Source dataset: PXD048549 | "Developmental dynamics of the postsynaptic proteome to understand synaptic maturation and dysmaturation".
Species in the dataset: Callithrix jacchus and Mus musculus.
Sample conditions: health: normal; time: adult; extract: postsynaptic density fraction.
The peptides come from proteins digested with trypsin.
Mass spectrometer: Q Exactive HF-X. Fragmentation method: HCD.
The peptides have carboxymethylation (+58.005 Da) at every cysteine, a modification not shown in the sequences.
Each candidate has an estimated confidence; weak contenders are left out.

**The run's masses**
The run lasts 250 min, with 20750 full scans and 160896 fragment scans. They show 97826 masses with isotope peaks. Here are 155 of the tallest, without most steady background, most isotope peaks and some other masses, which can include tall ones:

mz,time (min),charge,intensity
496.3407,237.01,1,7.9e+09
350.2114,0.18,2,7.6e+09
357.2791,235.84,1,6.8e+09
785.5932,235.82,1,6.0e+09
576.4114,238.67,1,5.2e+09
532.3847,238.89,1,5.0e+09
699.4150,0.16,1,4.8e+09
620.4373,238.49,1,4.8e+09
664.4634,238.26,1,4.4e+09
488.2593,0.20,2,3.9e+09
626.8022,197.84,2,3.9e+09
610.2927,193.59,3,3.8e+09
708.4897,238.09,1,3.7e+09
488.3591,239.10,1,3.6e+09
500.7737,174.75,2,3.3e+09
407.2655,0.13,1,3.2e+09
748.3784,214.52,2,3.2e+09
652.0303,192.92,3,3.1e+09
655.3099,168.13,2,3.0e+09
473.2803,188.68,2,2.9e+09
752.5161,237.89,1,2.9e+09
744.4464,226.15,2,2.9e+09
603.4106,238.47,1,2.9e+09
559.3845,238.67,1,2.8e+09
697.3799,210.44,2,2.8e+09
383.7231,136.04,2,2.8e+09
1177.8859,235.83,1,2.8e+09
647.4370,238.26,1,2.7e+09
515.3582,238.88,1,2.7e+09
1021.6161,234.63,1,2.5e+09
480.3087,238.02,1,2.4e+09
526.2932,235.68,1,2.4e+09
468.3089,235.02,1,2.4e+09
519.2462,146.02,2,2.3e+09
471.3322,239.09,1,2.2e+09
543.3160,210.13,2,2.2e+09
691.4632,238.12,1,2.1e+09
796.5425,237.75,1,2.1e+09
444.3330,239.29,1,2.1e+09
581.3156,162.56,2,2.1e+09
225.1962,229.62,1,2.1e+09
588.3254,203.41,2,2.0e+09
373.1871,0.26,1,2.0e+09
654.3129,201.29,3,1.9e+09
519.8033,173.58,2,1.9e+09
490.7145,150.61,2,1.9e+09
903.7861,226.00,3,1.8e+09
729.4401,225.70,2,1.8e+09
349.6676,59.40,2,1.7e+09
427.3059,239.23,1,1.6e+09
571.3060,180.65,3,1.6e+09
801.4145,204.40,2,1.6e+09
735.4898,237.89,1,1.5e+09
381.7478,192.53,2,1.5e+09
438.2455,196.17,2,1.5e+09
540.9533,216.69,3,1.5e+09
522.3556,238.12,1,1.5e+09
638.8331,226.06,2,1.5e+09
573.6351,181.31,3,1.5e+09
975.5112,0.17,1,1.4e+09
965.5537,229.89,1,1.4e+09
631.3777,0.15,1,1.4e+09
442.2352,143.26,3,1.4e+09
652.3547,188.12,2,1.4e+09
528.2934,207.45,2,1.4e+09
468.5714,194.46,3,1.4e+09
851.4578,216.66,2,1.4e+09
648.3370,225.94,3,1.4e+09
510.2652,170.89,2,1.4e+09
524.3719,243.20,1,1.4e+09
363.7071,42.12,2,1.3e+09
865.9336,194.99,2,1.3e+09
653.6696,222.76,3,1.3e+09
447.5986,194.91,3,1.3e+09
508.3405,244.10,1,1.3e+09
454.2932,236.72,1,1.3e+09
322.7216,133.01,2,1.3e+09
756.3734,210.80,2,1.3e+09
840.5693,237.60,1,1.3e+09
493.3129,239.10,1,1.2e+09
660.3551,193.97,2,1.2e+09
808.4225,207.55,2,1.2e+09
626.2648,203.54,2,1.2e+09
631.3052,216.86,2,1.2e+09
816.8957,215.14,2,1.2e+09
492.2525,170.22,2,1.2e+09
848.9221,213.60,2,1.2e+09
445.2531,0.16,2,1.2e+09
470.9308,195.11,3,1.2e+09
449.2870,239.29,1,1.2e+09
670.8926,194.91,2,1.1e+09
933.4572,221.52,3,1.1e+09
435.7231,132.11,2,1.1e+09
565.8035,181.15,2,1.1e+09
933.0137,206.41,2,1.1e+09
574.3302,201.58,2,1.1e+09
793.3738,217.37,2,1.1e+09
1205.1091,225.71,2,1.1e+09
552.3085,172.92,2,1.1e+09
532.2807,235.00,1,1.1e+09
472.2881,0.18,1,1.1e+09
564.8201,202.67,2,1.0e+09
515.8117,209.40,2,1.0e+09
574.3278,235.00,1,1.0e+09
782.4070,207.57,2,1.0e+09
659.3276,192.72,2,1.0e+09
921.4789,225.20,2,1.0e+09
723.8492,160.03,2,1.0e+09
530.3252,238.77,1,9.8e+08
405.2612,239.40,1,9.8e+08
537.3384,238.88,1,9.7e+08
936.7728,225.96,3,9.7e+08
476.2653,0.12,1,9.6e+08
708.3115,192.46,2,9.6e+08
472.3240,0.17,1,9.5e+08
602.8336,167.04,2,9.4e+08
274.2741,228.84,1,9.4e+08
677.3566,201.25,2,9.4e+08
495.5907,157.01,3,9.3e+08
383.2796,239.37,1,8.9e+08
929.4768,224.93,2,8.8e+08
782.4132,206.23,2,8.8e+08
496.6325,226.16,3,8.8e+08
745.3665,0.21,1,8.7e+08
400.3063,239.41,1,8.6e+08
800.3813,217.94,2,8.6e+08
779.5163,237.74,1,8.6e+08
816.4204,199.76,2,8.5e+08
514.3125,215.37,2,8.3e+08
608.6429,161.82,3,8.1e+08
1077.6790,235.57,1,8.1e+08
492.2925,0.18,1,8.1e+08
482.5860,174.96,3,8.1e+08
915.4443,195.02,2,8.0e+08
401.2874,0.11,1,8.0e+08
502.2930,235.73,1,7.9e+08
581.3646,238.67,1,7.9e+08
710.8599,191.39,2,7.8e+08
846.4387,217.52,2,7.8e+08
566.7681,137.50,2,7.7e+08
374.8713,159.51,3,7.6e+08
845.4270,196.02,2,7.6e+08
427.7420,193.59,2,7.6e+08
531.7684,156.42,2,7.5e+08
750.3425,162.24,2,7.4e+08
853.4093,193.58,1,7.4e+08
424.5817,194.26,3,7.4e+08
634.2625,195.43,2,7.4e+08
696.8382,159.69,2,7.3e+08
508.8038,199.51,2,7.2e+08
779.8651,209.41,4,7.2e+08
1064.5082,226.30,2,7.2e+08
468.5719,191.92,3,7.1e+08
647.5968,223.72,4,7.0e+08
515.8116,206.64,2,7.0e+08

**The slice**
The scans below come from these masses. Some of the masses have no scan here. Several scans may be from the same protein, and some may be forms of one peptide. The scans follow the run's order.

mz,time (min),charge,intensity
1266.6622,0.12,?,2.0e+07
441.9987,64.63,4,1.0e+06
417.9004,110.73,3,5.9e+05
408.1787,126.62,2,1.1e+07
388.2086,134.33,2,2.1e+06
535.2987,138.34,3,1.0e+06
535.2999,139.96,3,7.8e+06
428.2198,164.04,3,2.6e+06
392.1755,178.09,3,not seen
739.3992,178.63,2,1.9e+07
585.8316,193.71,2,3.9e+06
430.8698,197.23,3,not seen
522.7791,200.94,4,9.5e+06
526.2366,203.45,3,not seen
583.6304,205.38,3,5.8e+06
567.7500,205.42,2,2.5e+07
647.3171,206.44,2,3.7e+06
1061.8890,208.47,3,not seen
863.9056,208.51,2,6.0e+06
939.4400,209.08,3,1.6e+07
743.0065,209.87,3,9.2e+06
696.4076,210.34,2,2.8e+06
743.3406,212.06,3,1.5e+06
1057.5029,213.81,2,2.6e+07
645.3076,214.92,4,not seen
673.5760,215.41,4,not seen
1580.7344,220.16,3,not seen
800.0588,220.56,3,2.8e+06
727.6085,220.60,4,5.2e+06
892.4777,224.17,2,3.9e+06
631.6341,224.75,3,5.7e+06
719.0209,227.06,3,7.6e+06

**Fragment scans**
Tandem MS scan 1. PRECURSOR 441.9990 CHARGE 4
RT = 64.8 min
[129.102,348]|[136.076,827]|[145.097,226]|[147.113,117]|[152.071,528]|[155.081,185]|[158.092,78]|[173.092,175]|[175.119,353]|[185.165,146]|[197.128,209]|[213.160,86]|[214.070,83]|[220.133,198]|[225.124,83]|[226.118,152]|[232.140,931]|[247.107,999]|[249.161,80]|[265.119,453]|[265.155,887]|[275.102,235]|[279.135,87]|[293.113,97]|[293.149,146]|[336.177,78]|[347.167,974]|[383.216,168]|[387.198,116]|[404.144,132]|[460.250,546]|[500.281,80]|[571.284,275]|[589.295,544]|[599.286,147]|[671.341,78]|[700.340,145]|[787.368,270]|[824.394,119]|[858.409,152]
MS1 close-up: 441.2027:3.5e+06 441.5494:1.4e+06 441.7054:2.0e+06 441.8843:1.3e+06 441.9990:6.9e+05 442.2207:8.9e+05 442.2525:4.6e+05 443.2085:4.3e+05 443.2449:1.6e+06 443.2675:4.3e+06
Peptide: RTELTIVKPQESAHR - 90%
Labelled peaks:
ion	m/z
y1+	175.119
y3+	383.216
y5+	599.286
y7+	824.394
b3+	387.198
b4+	500.281
y1-NH3+	158.092

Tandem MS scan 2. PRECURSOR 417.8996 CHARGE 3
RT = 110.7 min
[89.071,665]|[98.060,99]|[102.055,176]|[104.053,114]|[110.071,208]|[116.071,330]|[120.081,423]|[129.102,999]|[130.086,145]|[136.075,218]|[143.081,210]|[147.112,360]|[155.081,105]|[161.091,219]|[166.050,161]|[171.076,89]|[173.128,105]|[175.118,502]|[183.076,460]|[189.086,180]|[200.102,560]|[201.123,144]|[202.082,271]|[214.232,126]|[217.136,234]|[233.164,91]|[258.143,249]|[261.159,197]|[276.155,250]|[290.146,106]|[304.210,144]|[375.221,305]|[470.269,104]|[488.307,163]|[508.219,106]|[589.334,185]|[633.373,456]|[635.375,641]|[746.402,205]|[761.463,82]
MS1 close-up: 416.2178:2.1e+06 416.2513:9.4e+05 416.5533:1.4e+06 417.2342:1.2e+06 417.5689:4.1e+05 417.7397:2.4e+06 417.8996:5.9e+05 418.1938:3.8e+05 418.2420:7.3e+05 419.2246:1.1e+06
Peptide: no reliable match

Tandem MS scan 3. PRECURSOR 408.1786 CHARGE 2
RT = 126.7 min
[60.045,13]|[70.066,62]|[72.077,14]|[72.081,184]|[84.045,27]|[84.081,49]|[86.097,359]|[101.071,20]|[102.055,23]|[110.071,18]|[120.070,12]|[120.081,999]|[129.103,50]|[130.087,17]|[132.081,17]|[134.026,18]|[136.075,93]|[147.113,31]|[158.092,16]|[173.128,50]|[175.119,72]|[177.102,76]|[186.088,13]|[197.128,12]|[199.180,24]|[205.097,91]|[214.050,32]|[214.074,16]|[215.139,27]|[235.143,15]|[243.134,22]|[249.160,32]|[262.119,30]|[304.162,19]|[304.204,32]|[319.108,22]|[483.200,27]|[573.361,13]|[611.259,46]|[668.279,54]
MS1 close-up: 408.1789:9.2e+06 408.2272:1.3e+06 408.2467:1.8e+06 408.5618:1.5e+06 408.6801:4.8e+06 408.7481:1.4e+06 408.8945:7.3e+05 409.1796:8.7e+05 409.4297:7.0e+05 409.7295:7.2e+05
Peptide: FGGAFCR - 99%
Labelled peaks:
ion	m/z
y1+	175.119
y3+	483.200
y5+	611.259
y6+	668.279
b2+	205.097
b3+	262.119
y1-NH3+	158.092
y2-NH3+	319.108
a2+	177.102
GGA internal	186.088
immonium F	120.081

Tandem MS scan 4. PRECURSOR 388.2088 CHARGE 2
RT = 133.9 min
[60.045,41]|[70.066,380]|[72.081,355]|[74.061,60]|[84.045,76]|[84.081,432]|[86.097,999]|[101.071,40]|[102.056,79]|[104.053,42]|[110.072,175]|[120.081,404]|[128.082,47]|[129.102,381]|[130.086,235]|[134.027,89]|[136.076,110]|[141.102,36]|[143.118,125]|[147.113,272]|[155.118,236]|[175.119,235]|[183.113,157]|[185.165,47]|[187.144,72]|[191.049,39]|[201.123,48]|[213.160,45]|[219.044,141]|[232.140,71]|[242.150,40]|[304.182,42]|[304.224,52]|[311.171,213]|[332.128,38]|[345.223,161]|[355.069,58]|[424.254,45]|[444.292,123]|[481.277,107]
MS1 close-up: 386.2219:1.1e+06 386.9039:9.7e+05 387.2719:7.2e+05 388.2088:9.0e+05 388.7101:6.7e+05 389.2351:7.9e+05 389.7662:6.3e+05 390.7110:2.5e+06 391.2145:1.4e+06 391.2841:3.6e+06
Peptide: CGLVIGR - 98%
Labelled peaks:
ion	m/z
y1+	175.119
y2+	232.140
y3+	345.223
y4+	444.292
b2+	219.044
b3+	332.128
a1+	134.027
a2+	191.049
immonium V	72.081
immonium L/I	86.097

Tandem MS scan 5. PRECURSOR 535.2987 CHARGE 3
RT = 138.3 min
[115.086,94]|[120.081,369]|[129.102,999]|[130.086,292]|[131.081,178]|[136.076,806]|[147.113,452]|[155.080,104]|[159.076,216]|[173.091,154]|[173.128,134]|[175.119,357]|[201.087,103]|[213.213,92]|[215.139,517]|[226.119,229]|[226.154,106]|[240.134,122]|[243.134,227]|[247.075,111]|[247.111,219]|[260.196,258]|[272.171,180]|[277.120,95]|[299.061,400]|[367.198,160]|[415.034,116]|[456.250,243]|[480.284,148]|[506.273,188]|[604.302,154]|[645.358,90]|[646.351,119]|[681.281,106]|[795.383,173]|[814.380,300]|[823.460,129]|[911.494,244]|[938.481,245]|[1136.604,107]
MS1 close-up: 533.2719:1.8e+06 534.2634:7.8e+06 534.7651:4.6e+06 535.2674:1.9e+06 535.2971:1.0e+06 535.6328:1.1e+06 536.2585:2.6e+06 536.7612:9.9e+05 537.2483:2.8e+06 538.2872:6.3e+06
Peptide: LEPKPQPPLAEAASR - 90%
Labelled peaks:
ion	m/z
y1+	175.119
y6+	604.302
y9+	911.494
y9++	456.250
y11+	1136.604
b2+	243.134
a2+	215.139

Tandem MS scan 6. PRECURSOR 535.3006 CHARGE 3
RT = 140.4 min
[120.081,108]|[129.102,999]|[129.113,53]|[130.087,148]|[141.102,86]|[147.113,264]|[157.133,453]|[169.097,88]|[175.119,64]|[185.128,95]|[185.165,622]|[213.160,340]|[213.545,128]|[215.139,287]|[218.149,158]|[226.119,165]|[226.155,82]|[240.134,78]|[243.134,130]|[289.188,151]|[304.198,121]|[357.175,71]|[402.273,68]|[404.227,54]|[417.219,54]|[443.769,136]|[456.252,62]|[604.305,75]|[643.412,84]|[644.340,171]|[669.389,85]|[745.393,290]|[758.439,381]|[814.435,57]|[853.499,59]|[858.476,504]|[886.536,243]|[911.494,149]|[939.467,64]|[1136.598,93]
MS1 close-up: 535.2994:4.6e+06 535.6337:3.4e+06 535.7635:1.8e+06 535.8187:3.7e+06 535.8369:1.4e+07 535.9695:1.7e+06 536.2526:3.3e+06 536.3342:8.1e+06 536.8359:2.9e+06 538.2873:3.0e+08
Same precursor as scan 5, but 2 min later. Shared peaks include that scan's b2+, y1+, y6+, y9+, y9++ and y11+.
Peptide: LEPKPQPPLAEAASR - 90%
Labelled peaks:
ion	m/z
y1+	175.119
y4+	404.227
y6+	604.305
y8+	814.435
y9+	911.494
y9++	456.252
y11+	1136.598
b2+	243.134
a2+	215.139
immonium R	129.113

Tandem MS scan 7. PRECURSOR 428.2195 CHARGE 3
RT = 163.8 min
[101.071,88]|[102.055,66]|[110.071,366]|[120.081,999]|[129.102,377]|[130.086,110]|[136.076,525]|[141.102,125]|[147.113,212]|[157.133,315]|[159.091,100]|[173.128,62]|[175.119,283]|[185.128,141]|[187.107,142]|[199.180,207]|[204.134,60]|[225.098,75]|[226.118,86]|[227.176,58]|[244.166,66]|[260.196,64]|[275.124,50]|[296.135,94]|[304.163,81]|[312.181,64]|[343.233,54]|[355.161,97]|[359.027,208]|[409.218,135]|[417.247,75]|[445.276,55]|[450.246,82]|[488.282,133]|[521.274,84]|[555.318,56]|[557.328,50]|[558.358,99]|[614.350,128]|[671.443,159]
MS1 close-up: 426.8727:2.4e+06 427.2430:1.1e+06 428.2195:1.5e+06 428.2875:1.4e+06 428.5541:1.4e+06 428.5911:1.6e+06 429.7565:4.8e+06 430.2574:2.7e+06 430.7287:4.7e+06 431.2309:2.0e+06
Peptide: FDKEFQALER - 90%
Labelled peaks:
ion	m/z
y1+	175.119
y2+	304.163
y3+	417.247
y4+	488.282
immonium Q	101.071
immonium E	102.055
immonium F	120.081

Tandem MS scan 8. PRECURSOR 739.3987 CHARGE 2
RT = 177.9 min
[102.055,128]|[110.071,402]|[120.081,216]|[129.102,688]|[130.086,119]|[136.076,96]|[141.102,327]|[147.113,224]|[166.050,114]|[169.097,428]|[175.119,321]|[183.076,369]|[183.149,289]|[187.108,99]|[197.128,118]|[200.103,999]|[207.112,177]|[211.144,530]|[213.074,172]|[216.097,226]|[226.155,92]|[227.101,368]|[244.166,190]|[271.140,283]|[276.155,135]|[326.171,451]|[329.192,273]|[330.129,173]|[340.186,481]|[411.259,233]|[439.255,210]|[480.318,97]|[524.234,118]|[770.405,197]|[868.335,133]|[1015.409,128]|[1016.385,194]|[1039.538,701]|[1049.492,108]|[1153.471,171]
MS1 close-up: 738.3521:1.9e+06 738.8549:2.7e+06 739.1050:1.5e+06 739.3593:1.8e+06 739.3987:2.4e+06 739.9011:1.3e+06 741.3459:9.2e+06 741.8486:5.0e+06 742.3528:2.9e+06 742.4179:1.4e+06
Peptide: LPEVPTAPATDAAPK - 90%
Labelled peaks:
ion	m/z
y1+	147.113
y2+	244.166
y8+	770.405
y11+	1039.538
b2+	211.144
b3+	340.186
b4+	439.255
y1-H2O+	129.102
y1-NH3+	130.086
y2-H2O+	226.155
a2+	183.149
a4+	411.259
PEV internal	326.171
immonium E	102.055

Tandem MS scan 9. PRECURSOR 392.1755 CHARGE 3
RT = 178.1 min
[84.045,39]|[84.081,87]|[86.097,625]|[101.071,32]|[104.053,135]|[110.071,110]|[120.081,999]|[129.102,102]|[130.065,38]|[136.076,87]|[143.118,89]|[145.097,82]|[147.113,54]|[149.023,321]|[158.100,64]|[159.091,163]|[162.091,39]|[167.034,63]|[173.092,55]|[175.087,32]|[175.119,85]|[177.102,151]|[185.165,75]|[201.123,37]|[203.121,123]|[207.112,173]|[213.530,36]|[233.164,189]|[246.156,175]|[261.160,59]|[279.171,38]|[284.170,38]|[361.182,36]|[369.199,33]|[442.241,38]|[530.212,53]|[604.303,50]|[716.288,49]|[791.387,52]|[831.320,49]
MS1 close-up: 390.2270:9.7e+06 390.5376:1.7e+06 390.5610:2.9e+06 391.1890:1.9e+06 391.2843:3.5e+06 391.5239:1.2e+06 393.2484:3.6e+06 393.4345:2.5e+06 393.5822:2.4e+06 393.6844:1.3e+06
Peptide: MVLDWCHGR - 99%
Labelled peaks:
ion	m/z
y1+	175.119
y3+	369.199
y4+	530.212
y5+	716.288
y6+	831.320
a2+	203.121
immonium L/I	86.097
immonium M	104.053
immonium H	110.071
immonium W	159.091

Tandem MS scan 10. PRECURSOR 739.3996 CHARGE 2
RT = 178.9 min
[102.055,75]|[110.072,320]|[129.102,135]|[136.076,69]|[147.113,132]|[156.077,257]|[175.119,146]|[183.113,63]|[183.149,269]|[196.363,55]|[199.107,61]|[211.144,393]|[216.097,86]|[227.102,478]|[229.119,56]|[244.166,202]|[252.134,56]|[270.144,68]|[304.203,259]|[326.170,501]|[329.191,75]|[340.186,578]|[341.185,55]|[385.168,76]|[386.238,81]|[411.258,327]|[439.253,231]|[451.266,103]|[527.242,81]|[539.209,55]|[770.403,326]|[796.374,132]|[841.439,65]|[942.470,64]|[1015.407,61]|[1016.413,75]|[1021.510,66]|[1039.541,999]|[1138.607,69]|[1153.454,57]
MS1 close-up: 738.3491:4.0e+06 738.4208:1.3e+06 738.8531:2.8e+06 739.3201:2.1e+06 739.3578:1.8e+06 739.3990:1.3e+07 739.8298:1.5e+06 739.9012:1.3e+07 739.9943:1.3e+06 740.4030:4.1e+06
Same precursor as scan 8. Shared peaks include that scan's b2+, b3+, b4+, y1+, y2+, y8+ and y11+.
Peptide: LPEVPTAPATDAAPK - 99%
Labelled peaks:
ion	m/z
y1+	147.113
y2+	244.166
y4+	386.238
y8+	770.403
y9+	841.439
y11+	1039.541
y12+	1138.607
b2+	211.144
b3+	340.186
b4+	439.253
y1-H2O+	129.102
a2+	183.149
a4+	411.258
PT internal	199.107
PE internal	227.102
EV internal	229.119
PTA-H2O internal	252.134
PTA internal	270.144
PEV internal	326.170
PATD internal	385.168
PATDAA internal	527.242
immonium E	102.055

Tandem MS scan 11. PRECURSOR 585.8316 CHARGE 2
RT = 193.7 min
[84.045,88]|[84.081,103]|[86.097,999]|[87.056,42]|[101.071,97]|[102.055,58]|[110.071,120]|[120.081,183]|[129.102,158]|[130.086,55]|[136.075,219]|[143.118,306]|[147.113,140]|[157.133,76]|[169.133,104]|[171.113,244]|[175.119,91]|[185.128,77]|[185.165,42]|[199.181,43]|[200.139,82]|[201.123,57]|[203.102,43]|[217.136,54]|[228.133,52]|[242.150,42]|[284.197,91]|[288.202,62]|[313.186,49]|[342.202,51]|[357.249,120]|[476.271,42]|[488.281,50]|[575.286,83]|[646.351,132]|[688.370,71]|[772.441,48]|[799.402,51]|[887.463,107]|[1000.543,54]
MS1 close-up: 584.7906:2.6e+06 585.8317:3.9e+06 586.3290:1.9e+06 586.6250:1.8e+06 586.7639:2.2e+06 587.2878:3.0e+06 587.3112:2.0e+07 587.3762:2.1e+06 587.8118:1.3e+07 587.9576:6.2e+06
Peptide: AVLAQLGCPIK - 99%
Labelled peaks:
ion	m/z
y1+	147.113
y3+	357.249
y5+	575.286
y6+	688.370
y8+	887.463
y9+	1000.543
b2+	171.113
b3+	284.197
y1-H2O+	129.102
y1-NH3+	130.086
y7-NH3+	799.402
a2+	143.118
LA-CO internal	157.133
LA internal	185.128
QL internal	242.150
LAQ internal	313.186
immonium Q-NH3	84.045
immonium K-NH3	84.081
immonium L/I	86.097
immonium Q	101.071

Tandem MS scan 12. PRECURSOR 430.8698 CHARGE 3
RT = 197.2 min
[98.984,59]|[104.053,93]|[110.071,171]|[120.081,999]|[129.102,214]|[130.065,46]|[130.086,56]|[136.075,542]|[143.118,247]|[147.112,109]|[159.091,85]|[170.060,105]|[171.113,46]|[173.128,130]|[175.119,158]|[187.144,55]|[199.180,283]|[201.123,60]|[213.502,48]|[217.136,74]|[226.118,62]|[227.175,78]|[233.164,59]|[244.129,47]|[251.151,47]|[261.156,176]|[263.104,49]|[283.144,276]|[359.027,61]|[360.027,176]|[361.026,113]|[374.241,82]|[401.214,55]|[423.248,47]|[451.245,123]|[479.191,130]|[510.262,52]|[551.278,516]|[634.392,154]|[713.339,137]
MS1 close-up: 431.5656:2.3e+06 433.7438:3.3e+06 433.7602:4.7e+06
Peptide: RFFFDVGCNK - 99%
Labelled peaks:
ion	m/z
y1+	147.112
y2+	261.156
y4+	479.191
b3+	451.245
b5+	713.339
y1-H2O+	129.102
y1-NH3+	130.086
y2-NH3+	244.129
a3+	423.248
immonium F	120.081

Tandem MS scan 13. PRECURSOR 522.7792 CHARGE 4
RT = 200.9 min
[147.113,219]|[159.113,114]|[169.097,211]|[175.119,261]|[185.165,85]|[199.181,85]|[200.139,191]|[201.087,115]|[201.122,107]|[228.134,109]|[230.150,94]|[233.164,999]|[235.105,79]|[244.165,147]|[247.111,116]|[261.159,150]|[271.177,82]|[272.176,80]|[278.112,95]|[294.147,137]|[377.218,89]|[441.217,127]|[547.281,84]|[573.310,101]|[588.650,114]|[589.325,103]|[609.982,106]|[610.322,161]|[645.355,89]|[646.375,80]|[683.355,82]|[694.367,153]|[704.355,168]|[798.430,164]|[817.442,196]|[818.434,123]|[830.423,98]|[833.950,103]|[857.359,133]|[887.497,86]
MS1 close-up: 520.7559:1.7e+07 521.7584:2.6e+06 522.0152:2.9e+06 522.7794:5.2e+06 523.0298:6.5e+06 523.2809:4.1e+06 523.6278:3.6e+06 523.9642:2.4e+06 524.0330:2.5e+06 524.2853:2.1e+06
Peptide: FIPATGHSLRPLDIEFM[Oxidation]K - 85%
Labelled peaks:
ion	m/z
y1+	147.113
y2+	294.147
y3+	441.217
y14++	830.423
y16+++	609.982
b2+	261.159
b11++	589.325
y2-CH4SO+	230.150
y3-CH4SO+	377.218
y14-CH4SO++	798.430
b13-H2O++	694.367
a2+	233.164
y16+++ 13C	610.322

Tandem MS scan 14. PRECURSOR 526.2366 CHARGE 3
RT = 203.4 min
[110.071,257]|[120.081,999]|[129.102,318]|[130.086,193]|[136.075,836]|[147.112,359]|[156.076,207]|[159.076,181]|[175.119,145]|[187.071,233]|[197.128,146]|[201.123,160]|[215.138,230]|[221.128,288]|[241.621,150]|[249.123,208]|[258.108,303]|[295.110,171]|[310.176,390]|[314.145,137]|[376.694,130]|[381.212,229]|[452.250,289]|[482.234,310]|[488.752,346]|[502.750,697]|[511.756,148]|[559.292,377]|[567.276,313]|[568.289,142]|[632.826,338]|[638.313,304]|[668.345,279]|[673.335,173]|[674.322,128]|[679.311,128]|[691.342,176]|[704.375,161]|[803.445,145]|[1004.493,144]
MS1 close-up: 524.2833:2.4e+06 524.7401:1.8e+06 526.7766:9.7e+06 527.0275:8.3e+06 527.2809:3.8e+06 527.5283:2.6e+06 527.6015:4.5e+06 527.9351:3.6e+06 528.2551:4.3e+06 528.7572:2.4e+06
Peptide: unknown

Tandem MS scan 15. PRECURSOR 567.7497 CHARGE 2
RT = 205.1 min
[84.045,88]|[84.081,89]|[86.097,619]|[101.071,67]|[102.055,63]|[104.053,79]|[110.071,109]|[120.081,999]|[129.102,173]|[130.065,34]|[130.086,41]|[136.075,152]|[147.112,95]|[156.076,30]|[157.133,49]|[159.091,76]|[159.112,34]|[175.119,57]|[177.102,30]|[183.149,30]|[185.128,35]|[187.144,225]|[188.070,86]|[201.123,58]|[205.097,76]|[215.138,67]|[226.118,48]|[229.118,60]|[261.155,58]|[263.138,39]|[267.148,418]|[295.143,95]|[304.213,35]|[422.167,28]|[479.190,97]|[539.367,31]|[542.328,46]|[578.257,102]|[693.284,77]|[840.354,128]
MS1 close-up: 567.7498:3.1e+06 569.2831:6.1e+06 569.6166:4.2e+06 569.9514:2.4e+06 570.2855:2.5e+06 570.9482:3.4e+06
Against scan 12, this peptide measures about 156.10 Da lighter. Recurring here: scan 12's y1+, y2+ and y4+. Moved by the same mass: that scan's b3+ to 295.143 (b2+ here).
Peptide: FFFDVGCNK - 99%
Labelled peaks:
ion	m/z
y1+	147.112
y2+	261.155
y3+	422.167
y4+	479.190
y5+	578.257
y6+	693.284
y7+	840.354
b2+	295.143
y1-H2O+	129.102
y1-NH3+	130.086
a2+	267.148
immonium K-NH3	84.081
immonium F	120.081

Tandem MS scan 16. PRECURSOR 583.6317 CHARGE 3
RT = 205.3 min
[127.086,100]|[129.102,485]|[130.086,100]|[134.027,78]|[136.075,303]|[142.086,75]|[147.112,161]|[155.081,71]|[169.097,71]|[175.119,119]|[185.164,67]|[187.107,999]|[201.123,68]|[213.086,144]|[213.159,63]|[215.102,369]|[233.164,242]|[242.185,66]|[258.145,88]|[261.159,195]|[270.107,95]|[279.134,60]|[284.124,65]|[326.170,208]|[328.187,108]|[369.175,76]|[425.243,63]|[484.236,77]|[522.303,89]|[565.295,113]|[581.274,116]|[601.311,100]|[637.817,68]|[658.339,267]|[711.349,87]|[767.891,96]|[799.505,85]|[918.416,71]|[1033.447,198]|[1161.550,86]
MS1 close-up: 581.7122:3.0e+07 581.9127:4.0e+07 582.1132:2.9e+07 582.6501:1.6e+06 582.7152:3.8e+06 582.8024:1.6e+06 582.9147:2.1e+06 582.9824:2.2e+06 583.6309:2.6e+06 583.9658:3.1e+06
Peptide: DVLFLKDCVGPEVEK - 99%
Labelled peaks:
ion	m/z
y1+	147.112
y5+	601.311
y6+	658.339
y8+	918.416
y9+	1033.447
y10+	1161.550
y10++	581.274
y11++	637.817
y12++	711.349
y13++	767.891
b2+	215.102
b3+	328.187
y1-H2O+	129.102
y1-NH3+	130.086
y2-H2O+	258.145
a2+	187.107
GP-CO internal	127.086
GP internal	155.081
VL-CO internal	185.164
VL internal	213.159
LF-CO internal	233.164
LK internal	242.185
LF internal	261.159
GPE internal	284.124
PEV internal	326.170

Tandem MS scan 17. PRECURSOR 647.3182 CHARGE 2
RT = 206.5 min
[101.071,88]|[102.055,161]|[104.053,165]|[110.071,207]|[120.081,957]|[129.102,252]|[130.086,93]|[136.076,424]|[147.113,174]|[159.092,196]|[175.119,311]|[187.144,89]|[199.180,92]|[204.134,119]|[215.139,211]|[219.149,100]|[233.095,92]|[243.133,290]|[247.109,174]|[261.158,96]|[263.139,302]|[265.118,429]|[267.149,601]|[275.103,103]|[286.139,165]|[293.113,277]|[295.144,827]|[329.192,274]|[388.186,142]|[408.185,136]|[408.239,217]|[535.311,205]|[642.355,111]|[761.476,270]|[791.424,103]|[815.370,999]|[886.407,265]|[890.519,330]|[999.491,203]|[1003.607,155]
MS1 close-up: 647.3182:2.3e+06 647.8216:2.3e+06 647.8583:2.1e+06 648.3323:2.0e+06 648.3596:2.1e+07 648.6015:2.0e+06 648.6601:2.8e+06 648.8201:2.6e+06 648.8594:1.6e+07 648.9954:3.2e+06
Peptide: FFLAPCVEPGR - 99%
Labelled peaks:
ion	m/z
y1+	175.119
y3+	329.192
y7+	815.370
y7++	408.185
y8+	886.407
y9+	999.491
b2+	295.144
a2+	267.149
FL internal	261.158
immonium E	102.055
immonium F	120.081

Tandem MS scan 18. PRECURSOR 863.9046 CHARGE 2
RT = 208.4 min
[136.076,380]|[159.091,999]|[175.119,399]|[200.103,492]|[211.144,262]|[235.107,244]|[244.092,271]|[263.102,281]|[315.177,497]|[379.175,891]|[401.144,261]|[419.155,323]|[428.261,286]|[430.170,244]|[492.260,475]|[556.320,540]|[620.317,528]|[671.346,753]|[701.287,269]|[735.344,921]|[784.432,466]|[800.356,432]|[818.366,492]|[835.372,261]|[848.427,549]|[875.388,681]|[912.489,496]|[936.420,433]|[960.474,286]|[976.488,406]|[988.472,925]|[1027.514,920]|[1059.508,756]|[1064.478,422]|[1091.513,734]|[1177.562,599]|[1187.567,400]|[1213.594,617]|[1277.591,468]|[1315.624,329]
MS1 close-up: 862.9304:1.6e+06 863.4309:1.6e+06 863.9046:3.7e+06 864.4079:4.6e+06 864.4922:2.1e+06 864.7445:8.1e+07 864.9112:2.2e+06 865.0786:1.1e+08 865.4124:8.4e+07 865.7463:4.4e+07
Peptide: DFSSIIQTCSGNIQR - 90%
Labelled peaks:
ion	m/z
y1+	175.119
y7+	835.372
y8+	936.420
y9+	1064.478
y10+	1177.562
b2+	263.102
b4-H2O+	419.155
a2+	235.107
Apparently also in the isolation window: YTEHSTVGLAQQWDQLDQLGM[Oxidation]R, 3+, precursor 864.74. Ions: y3+ 379.175, y4+ 492.260, y5+ 620.317, y6+ 735.344, b7+ 818.366, y7+ 848.427, b8+ 875.388, y8+ 976.488, b9+ 988.472, b10+ 1059.508, y9+ 1091.513, b11+ 1187.567, y10+ 1277.591, b12+ 1315.624

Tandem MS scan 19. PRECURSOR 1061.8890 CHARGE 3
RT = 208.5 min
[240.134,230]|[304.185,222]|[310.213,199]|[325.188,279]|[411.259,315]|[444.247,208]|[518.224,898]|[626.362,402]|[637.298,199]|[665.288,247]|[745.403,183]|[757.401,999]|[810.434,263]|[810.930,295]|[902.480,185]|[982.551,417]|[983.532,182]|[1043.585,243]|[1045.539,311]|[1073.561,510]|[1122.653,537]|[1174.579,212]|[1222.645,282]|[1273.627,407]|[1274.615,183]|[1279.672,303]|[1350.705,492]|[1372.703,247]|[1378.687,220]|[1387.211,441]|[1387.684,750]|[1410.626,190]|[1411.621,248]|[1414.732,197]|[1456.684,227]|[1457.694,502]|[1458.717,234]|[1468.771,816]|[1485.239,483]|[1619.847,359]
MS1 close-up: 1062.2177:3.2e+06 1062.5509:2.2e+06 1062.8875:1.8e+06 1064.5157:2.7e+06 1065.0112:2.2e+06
Peptide: RVEIQMPKPAEAPTAPSPAQTLENSEPVPV - 90%
Labelled peaks:
ion	m/z
y4+	411.259
b5+	626.362
b6+	757.401
b8+	982.551
b11+	1279.672
b12+	1350.705
b15+	1619.847
b15++	810.434
b17++	902.480
b26++	1387.211
b28++	1485.239
b26-NH3++	1378.687
b15++ 13C	810.930

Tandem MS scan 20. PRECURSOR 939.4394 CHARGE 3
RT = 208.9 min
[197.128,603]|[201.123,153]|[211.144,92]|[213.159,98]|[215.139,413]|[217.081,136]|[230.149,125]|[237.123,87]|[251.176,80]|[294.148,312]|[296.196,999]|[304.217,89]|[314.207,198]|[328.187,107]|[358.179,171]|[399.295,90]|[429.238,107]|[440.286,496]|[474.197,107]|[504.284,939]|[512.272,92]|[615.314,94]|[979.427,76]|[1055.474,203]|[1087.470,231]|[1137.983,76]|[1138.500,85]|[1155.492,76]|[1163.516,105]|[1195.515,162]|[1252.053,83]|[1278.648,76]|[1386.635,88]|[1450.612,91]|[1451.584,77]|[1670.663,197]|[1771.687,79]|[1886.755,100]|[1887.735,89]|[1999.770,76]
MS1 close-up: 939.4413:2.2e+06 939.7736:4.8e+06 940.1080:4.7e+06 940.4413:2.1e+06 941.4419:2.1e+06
Peptide: LTVIDTPGFGDHINNENCWQPIM[Oxidation]K - 90%
Labelled peaks:
ion	m/z
y2+	294.148
y4+	504.284
y7+	979.427
y11+	1450.612
y18++	1087.470
y19++	1137.983
y20++	1195.515
y21++	1252.053
b2+	215.139
b3+	314.207
y2-CH4SO+	230.149
y4-CH4SO+	440.286
y5-NH3+	615.314
y18-CH4SO++	1055.474
y20-CH4SO++	1163.516
b2-H2O+	197.128
b3-H2O+	296.196
TV internal	201.123
PI internal	211.144
VI internal	213.159
DT internal	217.081
VID internal	328.187
PIM[Oxidation] internal	358.179
PGFGD internal	474.197

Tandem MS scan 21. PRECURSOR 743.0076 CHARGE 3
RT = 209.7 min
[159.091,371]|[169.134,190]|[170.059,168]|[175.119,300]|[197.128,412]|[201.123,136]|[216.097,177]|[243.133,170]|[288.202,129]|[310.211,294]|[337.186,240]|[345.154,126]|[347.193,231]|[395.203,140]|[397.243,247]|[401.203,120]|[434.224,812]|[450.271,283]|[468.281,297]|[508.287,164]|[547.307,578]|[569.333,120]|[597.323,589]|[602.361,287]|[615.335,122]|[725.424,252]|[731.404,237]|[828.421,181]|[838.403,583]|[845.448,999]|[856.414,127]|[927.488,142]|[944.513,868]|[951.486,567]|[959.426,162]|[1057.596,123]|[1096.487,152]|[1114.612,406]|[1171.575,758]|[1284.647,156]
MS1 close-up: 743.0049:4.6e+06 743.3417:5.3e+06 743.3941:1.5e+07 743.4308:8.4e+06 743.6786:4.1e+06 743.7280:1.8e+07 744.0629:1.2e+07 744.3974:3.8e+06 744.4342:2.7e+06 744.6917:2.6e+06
Peptide: WGTIEVENTTHCEFAYLR - 90%
Labelled peaks:
ion	m/z
y1+	175.119
y2+	288.202
y7+	959.426
y8+	1096.487
b3+	345.154
immonium W	159.091
Apparently also in the isolation window: IGSHITGGDIYGIVNENSLIR, 3+, precursor 743.39. Ions: b4+ 395.203, b5+ 508.287, y5+ 602.361, y6+ 731.404, b9+ 838.403, y7+ 845.448, y8+ 944.513, b10+ 951.486, y9+ 1057.596, y10+ 1114.612, b12+ 1171.575, b13+ 1284.647

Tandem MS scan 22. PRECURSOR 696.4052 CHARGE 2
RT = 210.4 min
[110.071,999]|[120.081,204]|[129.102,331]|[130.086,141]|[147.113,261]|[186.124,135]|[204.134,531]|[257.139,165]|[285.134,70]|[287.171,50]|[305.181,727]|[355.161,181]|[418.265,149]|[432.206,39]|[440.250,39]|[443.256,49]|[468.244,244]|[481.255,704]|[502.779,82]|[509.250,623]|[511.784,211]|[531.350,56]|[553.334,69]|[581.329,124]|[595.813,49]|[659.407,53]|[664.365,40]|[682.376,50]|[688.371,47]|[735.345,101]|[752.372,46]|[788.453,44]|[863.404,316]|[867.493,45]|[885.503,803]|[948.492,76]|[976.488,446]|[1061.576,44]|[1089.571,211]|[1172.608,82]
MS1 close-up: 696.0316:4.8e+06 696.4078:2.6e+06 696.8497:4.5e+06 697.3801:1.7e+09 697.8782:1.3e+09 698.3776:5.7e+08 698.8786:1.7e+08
Peptide: unknown

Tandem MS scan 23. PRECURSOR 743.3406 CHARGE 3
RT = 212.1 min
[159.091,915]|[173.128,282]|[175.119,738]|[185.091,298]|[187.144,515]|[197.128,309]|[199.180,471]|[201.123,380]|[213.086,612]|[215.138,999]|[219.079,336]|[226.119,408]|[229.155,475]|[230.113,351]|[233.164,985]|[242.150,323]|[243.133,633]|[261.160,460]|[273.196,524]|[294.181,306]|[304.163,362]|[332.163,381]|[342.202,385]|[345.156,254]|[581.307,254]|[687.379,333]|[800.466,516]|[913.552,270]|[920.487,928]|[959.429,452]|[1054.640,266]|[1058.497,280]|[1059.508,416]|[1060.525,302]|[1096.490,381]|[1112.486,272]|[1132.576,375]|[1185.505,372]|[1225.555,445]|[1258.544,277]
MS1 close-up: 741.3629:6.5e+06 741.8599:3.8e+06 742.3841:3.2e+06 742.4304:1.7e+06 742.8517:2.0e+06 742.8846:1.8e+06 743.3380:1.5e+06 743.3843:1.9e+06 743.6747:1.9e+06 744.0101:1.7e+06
Peptide: WGTIEVENTTHCEFAYLR picked at isotope +1 - 45% / WGTIEVEN[Deamidated]TTHCEFAYLR - 15%
Labelled peaks (best match):
ion	m/z
y1+	175.119
y7+	959.429
y8+	1096.490
b3+	345.156
immonium W	159.091

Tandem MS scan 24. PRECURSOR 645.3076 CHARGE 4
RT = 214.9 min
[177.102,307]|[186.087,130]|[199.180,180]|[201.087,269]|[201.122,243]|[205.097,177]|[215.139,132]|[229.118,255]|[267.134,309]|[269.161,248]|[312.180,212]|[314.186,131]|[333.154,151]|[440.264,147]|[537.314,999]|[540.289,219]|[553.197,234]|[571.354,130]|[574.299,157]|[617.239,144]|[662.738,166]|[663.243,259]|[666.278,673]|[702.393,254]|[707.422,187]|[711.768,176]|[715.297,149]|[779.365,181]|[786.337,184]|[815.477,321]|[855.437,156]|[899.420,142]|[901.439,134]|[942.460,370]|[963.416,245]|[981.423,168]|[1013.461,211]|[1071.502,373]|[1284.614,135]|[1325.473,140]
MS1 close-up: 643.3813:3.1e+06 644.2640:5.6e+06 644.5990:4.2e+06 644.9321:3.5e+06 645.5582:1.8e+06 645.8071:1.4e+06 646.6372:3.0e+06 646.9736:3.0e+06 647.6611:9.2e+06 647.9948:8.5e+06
Peptide: HDQGDLIDSIEANVESSEVHVER - 90%
Labelled peaks:
ion	m/z
y4+	540.289
y8+	942.460
y9+	1071.502
y11+	1284.614
b5+	553.197
b6+	666.278
b7+	779.365
b9+	981.423
b9-H2O+	963.416

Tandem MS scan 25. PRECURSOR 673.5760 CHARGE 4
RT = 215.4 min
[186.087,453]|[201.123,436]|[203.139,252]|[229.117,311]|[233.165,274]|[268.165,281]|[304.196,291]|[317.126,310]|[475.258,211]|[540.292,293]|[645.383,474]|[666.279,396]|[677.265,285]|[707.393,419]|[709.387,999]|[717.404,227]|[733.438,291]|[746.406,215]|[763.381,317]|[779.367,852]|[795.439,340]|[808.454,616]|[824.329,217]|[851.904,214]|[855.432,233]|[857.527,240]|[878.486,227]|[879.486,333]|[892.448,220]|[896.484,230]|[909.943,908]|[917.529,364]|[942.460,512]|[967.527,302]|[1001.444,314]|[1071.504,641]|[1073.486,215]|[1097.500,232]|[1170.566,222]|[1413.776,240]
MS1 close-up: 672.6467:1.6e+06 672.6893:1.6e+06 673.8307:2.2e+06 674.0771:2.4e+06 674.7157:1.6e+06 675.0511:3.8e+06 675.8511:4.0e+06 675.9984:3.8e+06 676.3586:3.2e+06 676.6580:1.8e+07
Relative to scan 24, this peptide measures about 113.07 Da heavier. The peaks in common include scan 24's y4+, y8+ and y9+. Moved by the same mass: scan 24's b5+ to 666.279 (b6+ here), b6+ to 779.367 (b7+ here), b7+ to 892.448 (b8+ here).
Peptide: IHDQGDLIDSIEANVESSEVHVER - 90%
Labelled peaks:
ion	m/z
y4+	540.292
y7+	855.432
y8+	942.460
y9+	1071.504
y10+	1170.566
b6+	666.279
b7+	779.367
b8+	892.448

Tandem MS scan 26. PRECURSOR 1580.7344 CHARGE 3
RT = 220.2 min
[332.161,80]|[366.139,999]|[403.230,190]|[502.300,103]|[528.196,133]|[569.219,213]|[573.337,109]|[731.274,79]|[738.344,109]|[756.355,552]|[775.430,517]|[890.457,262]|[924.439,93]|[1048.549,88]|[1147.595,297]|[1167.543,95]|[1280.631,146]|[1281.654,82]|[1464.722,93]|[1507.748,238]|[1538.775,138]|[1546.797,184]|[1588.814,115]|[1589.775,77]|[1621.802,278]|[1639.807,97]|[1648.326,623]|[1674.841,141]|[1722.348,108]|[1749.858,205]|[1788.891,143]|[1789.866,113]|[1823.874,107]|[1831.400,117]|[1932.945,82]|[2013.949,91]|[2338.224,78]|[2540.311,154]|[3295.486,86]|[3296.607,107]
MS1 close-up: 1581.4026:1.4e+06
Peptide: none found

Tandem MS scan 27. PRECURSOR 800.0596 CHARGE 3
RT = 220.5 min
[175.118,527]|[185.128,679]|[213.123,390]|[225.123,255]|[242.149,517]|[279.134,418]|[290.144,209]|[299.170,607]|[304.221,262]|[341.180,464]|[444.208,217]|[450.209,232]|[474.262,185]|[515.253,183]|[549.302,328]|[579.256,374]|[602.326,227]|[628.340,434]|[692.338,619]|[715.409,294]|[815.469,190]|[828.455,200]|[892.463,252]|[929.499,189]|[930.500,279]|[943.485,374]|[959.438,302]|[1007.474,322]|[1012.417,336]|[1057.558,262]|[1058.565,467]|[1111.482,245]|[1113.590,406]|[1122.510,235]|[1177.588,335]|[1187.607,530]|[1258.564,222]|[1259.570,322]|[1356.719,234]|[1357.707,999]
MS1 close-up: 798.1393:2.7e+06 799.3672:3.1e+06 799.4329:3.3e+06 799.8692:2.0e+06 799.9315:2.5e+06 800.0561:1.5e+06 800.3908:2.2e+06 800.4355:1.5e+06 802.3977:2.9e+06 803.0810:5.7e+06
Peptide: N[Deamidated]EKAPVDFGYVGIDSILEQM[Oxidation]R - 95%
Labelled peaks:
ion	m/z
y1+	175.118
y3+	450.209
y4+	579.256
y5+	692.338
y7+	892.463
y8+	1007.474
y10+	1177.588
b4+	444.208
b9+	959.438
b10+	1122.510
y4-CH4SO+	515.253
y5-CH4SO+	628.340
y7-CH4SO+	828.455
y8-CH4SO+	943.485
y10-CH4SO+	1113.590

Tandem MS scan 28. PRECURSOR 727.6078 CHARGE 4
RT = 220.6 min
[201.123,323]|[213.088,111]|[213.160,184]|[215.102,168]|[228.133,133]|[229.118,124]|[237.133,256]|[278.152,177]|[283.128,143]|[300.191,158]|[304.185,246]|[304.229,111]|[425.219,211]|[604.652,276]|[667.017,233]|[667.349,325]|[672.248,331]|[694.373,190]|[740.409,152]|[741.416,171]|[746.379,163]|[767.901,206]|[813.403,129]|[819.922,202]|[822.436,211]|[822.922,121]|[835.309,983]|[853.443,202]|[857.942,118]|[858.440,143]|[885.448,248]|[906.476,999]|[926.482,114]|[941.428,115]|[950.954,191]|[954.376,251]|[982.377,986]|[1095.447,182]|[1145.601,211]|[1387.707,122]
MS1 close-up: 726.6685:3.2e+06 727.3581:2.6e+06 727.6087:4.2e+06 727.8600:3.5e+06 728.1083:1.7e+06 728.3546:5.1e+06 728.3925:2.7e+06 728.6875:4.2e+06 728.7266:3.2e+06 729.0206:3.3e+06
Peptide: VHCCLYFIPATGHSLRPLDIEFMK picked at isotope +1 - 90%
Labelled peaks:
ion	m/z
y2+	278.152
y3+	425.219
y5+	667.349
y14++	822.436
y15++	857.942
y16++	906.476
y16+++	604.652
b2+	237.133
b5+	672.248
b6+	835.309
b7+	982.377
b8+	1095.447
a7+	954.376
SL internal	201.123
LD internal	229.118
y15++ 13C	858.440

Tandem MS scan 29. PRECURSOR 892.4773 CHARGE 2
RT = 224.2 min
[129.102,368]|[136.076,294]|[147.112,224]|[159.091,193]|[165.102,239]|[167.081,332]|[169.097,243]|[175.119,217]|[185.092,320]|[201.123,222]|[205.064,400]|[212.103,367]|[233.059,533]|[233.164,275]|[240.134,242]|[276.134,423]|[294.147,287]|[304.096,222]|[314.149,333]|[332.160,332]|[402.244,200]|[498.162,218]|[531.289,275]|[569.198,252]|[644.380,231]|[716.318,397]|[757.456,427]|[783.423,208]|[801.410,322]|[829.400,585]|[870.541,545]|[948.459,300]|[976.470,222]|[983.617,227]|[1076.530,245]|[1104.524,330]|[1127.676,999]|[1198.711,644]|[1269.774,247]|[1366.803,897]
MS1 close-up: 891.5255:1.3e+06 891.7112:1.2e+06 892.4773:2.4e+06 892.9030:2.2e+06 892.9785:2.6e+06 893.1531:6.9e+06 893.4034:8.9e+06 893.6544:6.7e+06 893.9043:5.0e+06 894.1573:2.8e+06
Peptide: ACANPAAGSIILLENLR - 90%
Labelled peaks:
ion	m/z
y1+	175.119
y3+	402.244
y4+	531.289
y6+	757.456
y7+	870.541
y8+	983.617
y10+	1127.676
y11+	1198.711
y13+	1366.803
b2+	233.059
b3+	304.096
b5-NH3+	498.162
b6-NH3+	569.198
a2+	205.064
PA internal	169.097
SI internal	201.123
NP internal	212.103
PAA internal	240.134

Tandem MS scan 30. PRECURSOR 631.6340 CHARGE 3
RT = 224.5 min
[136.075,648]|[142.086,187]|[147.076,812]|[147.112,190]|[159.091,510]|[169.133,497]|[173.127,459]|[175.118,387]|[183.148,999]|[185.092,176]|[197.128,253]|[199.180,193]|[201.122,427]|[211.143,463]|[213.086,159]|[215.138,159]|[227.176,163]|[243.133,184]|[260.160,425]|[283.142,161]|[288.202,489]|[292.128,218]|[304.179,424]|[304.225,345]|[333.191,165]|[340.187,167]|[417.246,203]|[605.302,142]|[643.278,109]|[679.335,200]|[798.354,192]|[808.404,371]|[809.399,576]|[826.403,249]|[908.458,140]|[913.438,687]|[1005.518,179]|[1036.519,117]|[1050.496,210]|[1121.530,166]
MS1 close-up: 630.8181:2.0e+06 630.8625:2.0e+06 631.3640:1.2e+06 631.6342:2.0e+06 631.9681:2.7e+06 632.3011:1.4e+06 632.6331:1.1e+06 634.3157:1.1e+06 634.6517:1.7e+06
Peptide: LSPLEACAHSFFDELR - 99%
Labelled peaks:
ion	m/z
y1+	175.118
y2+	288.202
y3+	417.246
y5+	679.335
y6+	826.403
y7+	913.438
y8+	1050.496
y9+	1121.530
y13++	798.354
b2+	201.122
y6-H2O+	808.404
a2+	173.127
PLE internal	340.187

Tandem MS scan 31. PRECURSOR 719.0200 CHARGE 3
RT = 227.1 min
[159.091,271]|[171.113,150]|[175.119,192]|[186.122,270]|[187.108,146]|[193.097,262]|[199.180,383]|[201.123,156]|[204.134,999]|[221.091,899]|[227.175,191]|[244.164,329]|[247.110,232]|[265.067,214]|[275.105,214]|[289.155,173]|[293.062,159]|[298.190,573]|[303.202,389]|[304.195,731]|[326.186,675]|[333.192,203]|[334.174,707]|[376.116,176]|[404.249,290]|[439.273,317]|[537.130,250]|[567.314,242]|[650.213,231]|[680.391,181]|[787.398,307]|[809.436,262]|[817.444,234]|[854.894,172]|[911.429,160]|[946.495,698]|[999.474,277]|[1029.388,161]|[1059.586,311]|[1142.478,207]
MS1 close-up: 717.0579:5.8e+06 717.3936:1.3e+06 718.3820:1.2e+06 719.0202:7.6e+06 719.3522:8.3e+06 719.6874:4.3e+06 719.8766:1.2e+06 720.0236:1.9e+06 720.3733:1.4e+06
Peptide: YGIICMEDLIHEIYTVGK - 99%
Labelled peaks:
ion	m/z
y2+	204.134
y3+	303.202
y4+	404.249
y5+	567.314
y6+	680.391
y7+	809.436
y8+	946.495
y9+	1059.586
y14++	854.894
y15++	911.429
b2+	221.091
b3+	334.174
y2-H2O+	186.122
y2-NH3+	187.108
a2+	193.097
GI internal	171.113
II-CO internal	199.180
TV internal	201.123
II internal	227.175
IC-CO internal	247.110
CM-CO internal	265.067
IC internal	275.105
CM internal	293.062
MED internal	376.116
CMED internal	537.130

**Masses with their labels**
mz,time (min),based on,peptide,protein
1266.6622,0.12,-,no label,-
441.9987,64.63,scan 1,RTELTIVKPQESAHR,SEPT9
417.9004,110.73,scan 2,no label,-
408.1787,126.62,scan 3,FGGAFCR,Purb
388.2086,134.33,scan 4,CGLVIGR,KHSRP
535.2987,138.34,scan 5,LEPKPQPPLAEAASR,SEPT9
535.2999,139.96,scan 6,LEPKPQPPLAEAASR,SEPT9
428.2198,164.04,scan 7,FDKEFQALER,NAP1L5
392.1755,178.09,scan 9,MVLDWCHGR,NLRX1
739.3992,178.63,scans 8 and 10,LPEVPTAPATDAAPK,SEPT9
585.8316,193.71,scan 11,AVLAQLGCPIK,NLRX1
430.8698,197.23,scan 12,RFFFDVGCNK,Purb
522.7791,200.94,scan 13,FIPATGHSLRPLDIEFM[Oxidation]K,SEPT9
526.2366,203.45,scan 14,no label,-
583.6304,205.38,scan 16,DVLFLKDCVGPEVEK,PGK1
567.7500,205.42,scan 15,FFFDVGCNK,Purb
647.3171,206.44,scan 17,FFLAPCVEPGR,NLRX1
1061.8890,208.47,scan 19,RVEIQMPKPAEAPTAPSPAQTLENSEPVPV,SEPT9
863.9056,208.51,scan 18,DFSSIIQTCSGNIQR,STX12
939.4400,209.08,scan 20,LTVIDTPGFGDHINNENCWQPIM[Oxidation]K,SEPT9
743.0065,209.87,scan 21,WGTIEVENTTHCEFAYLR,SEPT9
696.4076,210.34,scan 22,no label,-
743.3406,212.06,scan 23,WGTIEVENTTHCEFAYLR picked at isotope +1 (only a guess),"SEPT9, if the peptide is right"
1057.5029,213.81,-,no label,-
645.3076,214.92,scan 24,HDQGDLIDSIEANVESSEVHVER,STX12
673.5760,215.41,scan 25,IHDQGDLIDSIEANVESSEVHVER,STX12
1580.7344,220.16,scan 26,no label,-
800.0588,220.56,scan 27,N[Deamidated]EKAPVDFGYVGIDSILEQM[Oxidation]R,SEPT9
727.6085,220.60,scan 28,VHCCLYFIPATGHSLRPLDIEFMK picked at isotope +1,SEPT9
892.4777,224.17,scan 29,ACANPAAGSIILLENLR,PGK1
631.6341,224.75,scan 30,LSPLEACAHSFFDELR,Gsk3a
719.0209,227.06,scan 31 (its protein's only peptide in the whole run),YGIICMEDLIHEIYTVGK,Large ribosomal subunit protein uL30 (A0A8I3W8M0) (rests on one peptide)

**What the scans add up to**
- Scans 1, 5, 6, 8, 10, 13, 19, 20, 21, 27 and 28: 9 peptides of Septin-9 isoform b (SEPT9, A0A8J8XWX7). These scans cover residues 142-156, 165-209, 216-230, 262-282, 351-374, 401-424 and 513-530 of its 579 residues. Scan 23 may belong here too.
- Scans 3, 12 and 15: 3 peptides of Transcriptional regulator protein Pur-beta (Purb, O35295, Mus musculus). These scans cover residues 243-252 and 280-286 of its 324 residues.
- Scans 9, 11 and 17: 3 peptides of NLR family member X1 (NLRX1, A0A5F4W1P0). These scans cover residues 179-187, 476-486 and 637-647 of its 975 residues.
- Scans 16 and 29: 2 peptides of Phosphoglycerate kinase (PGK1, U3DA31). These scans cover residues 92-123 of its 417 residues.
- Scans 18, 24 and 25: 3 peptides of Syntaxin-12 (STX12, U3EHM2). These scans cover residues 21-35 and 209-232 of its 276 residues.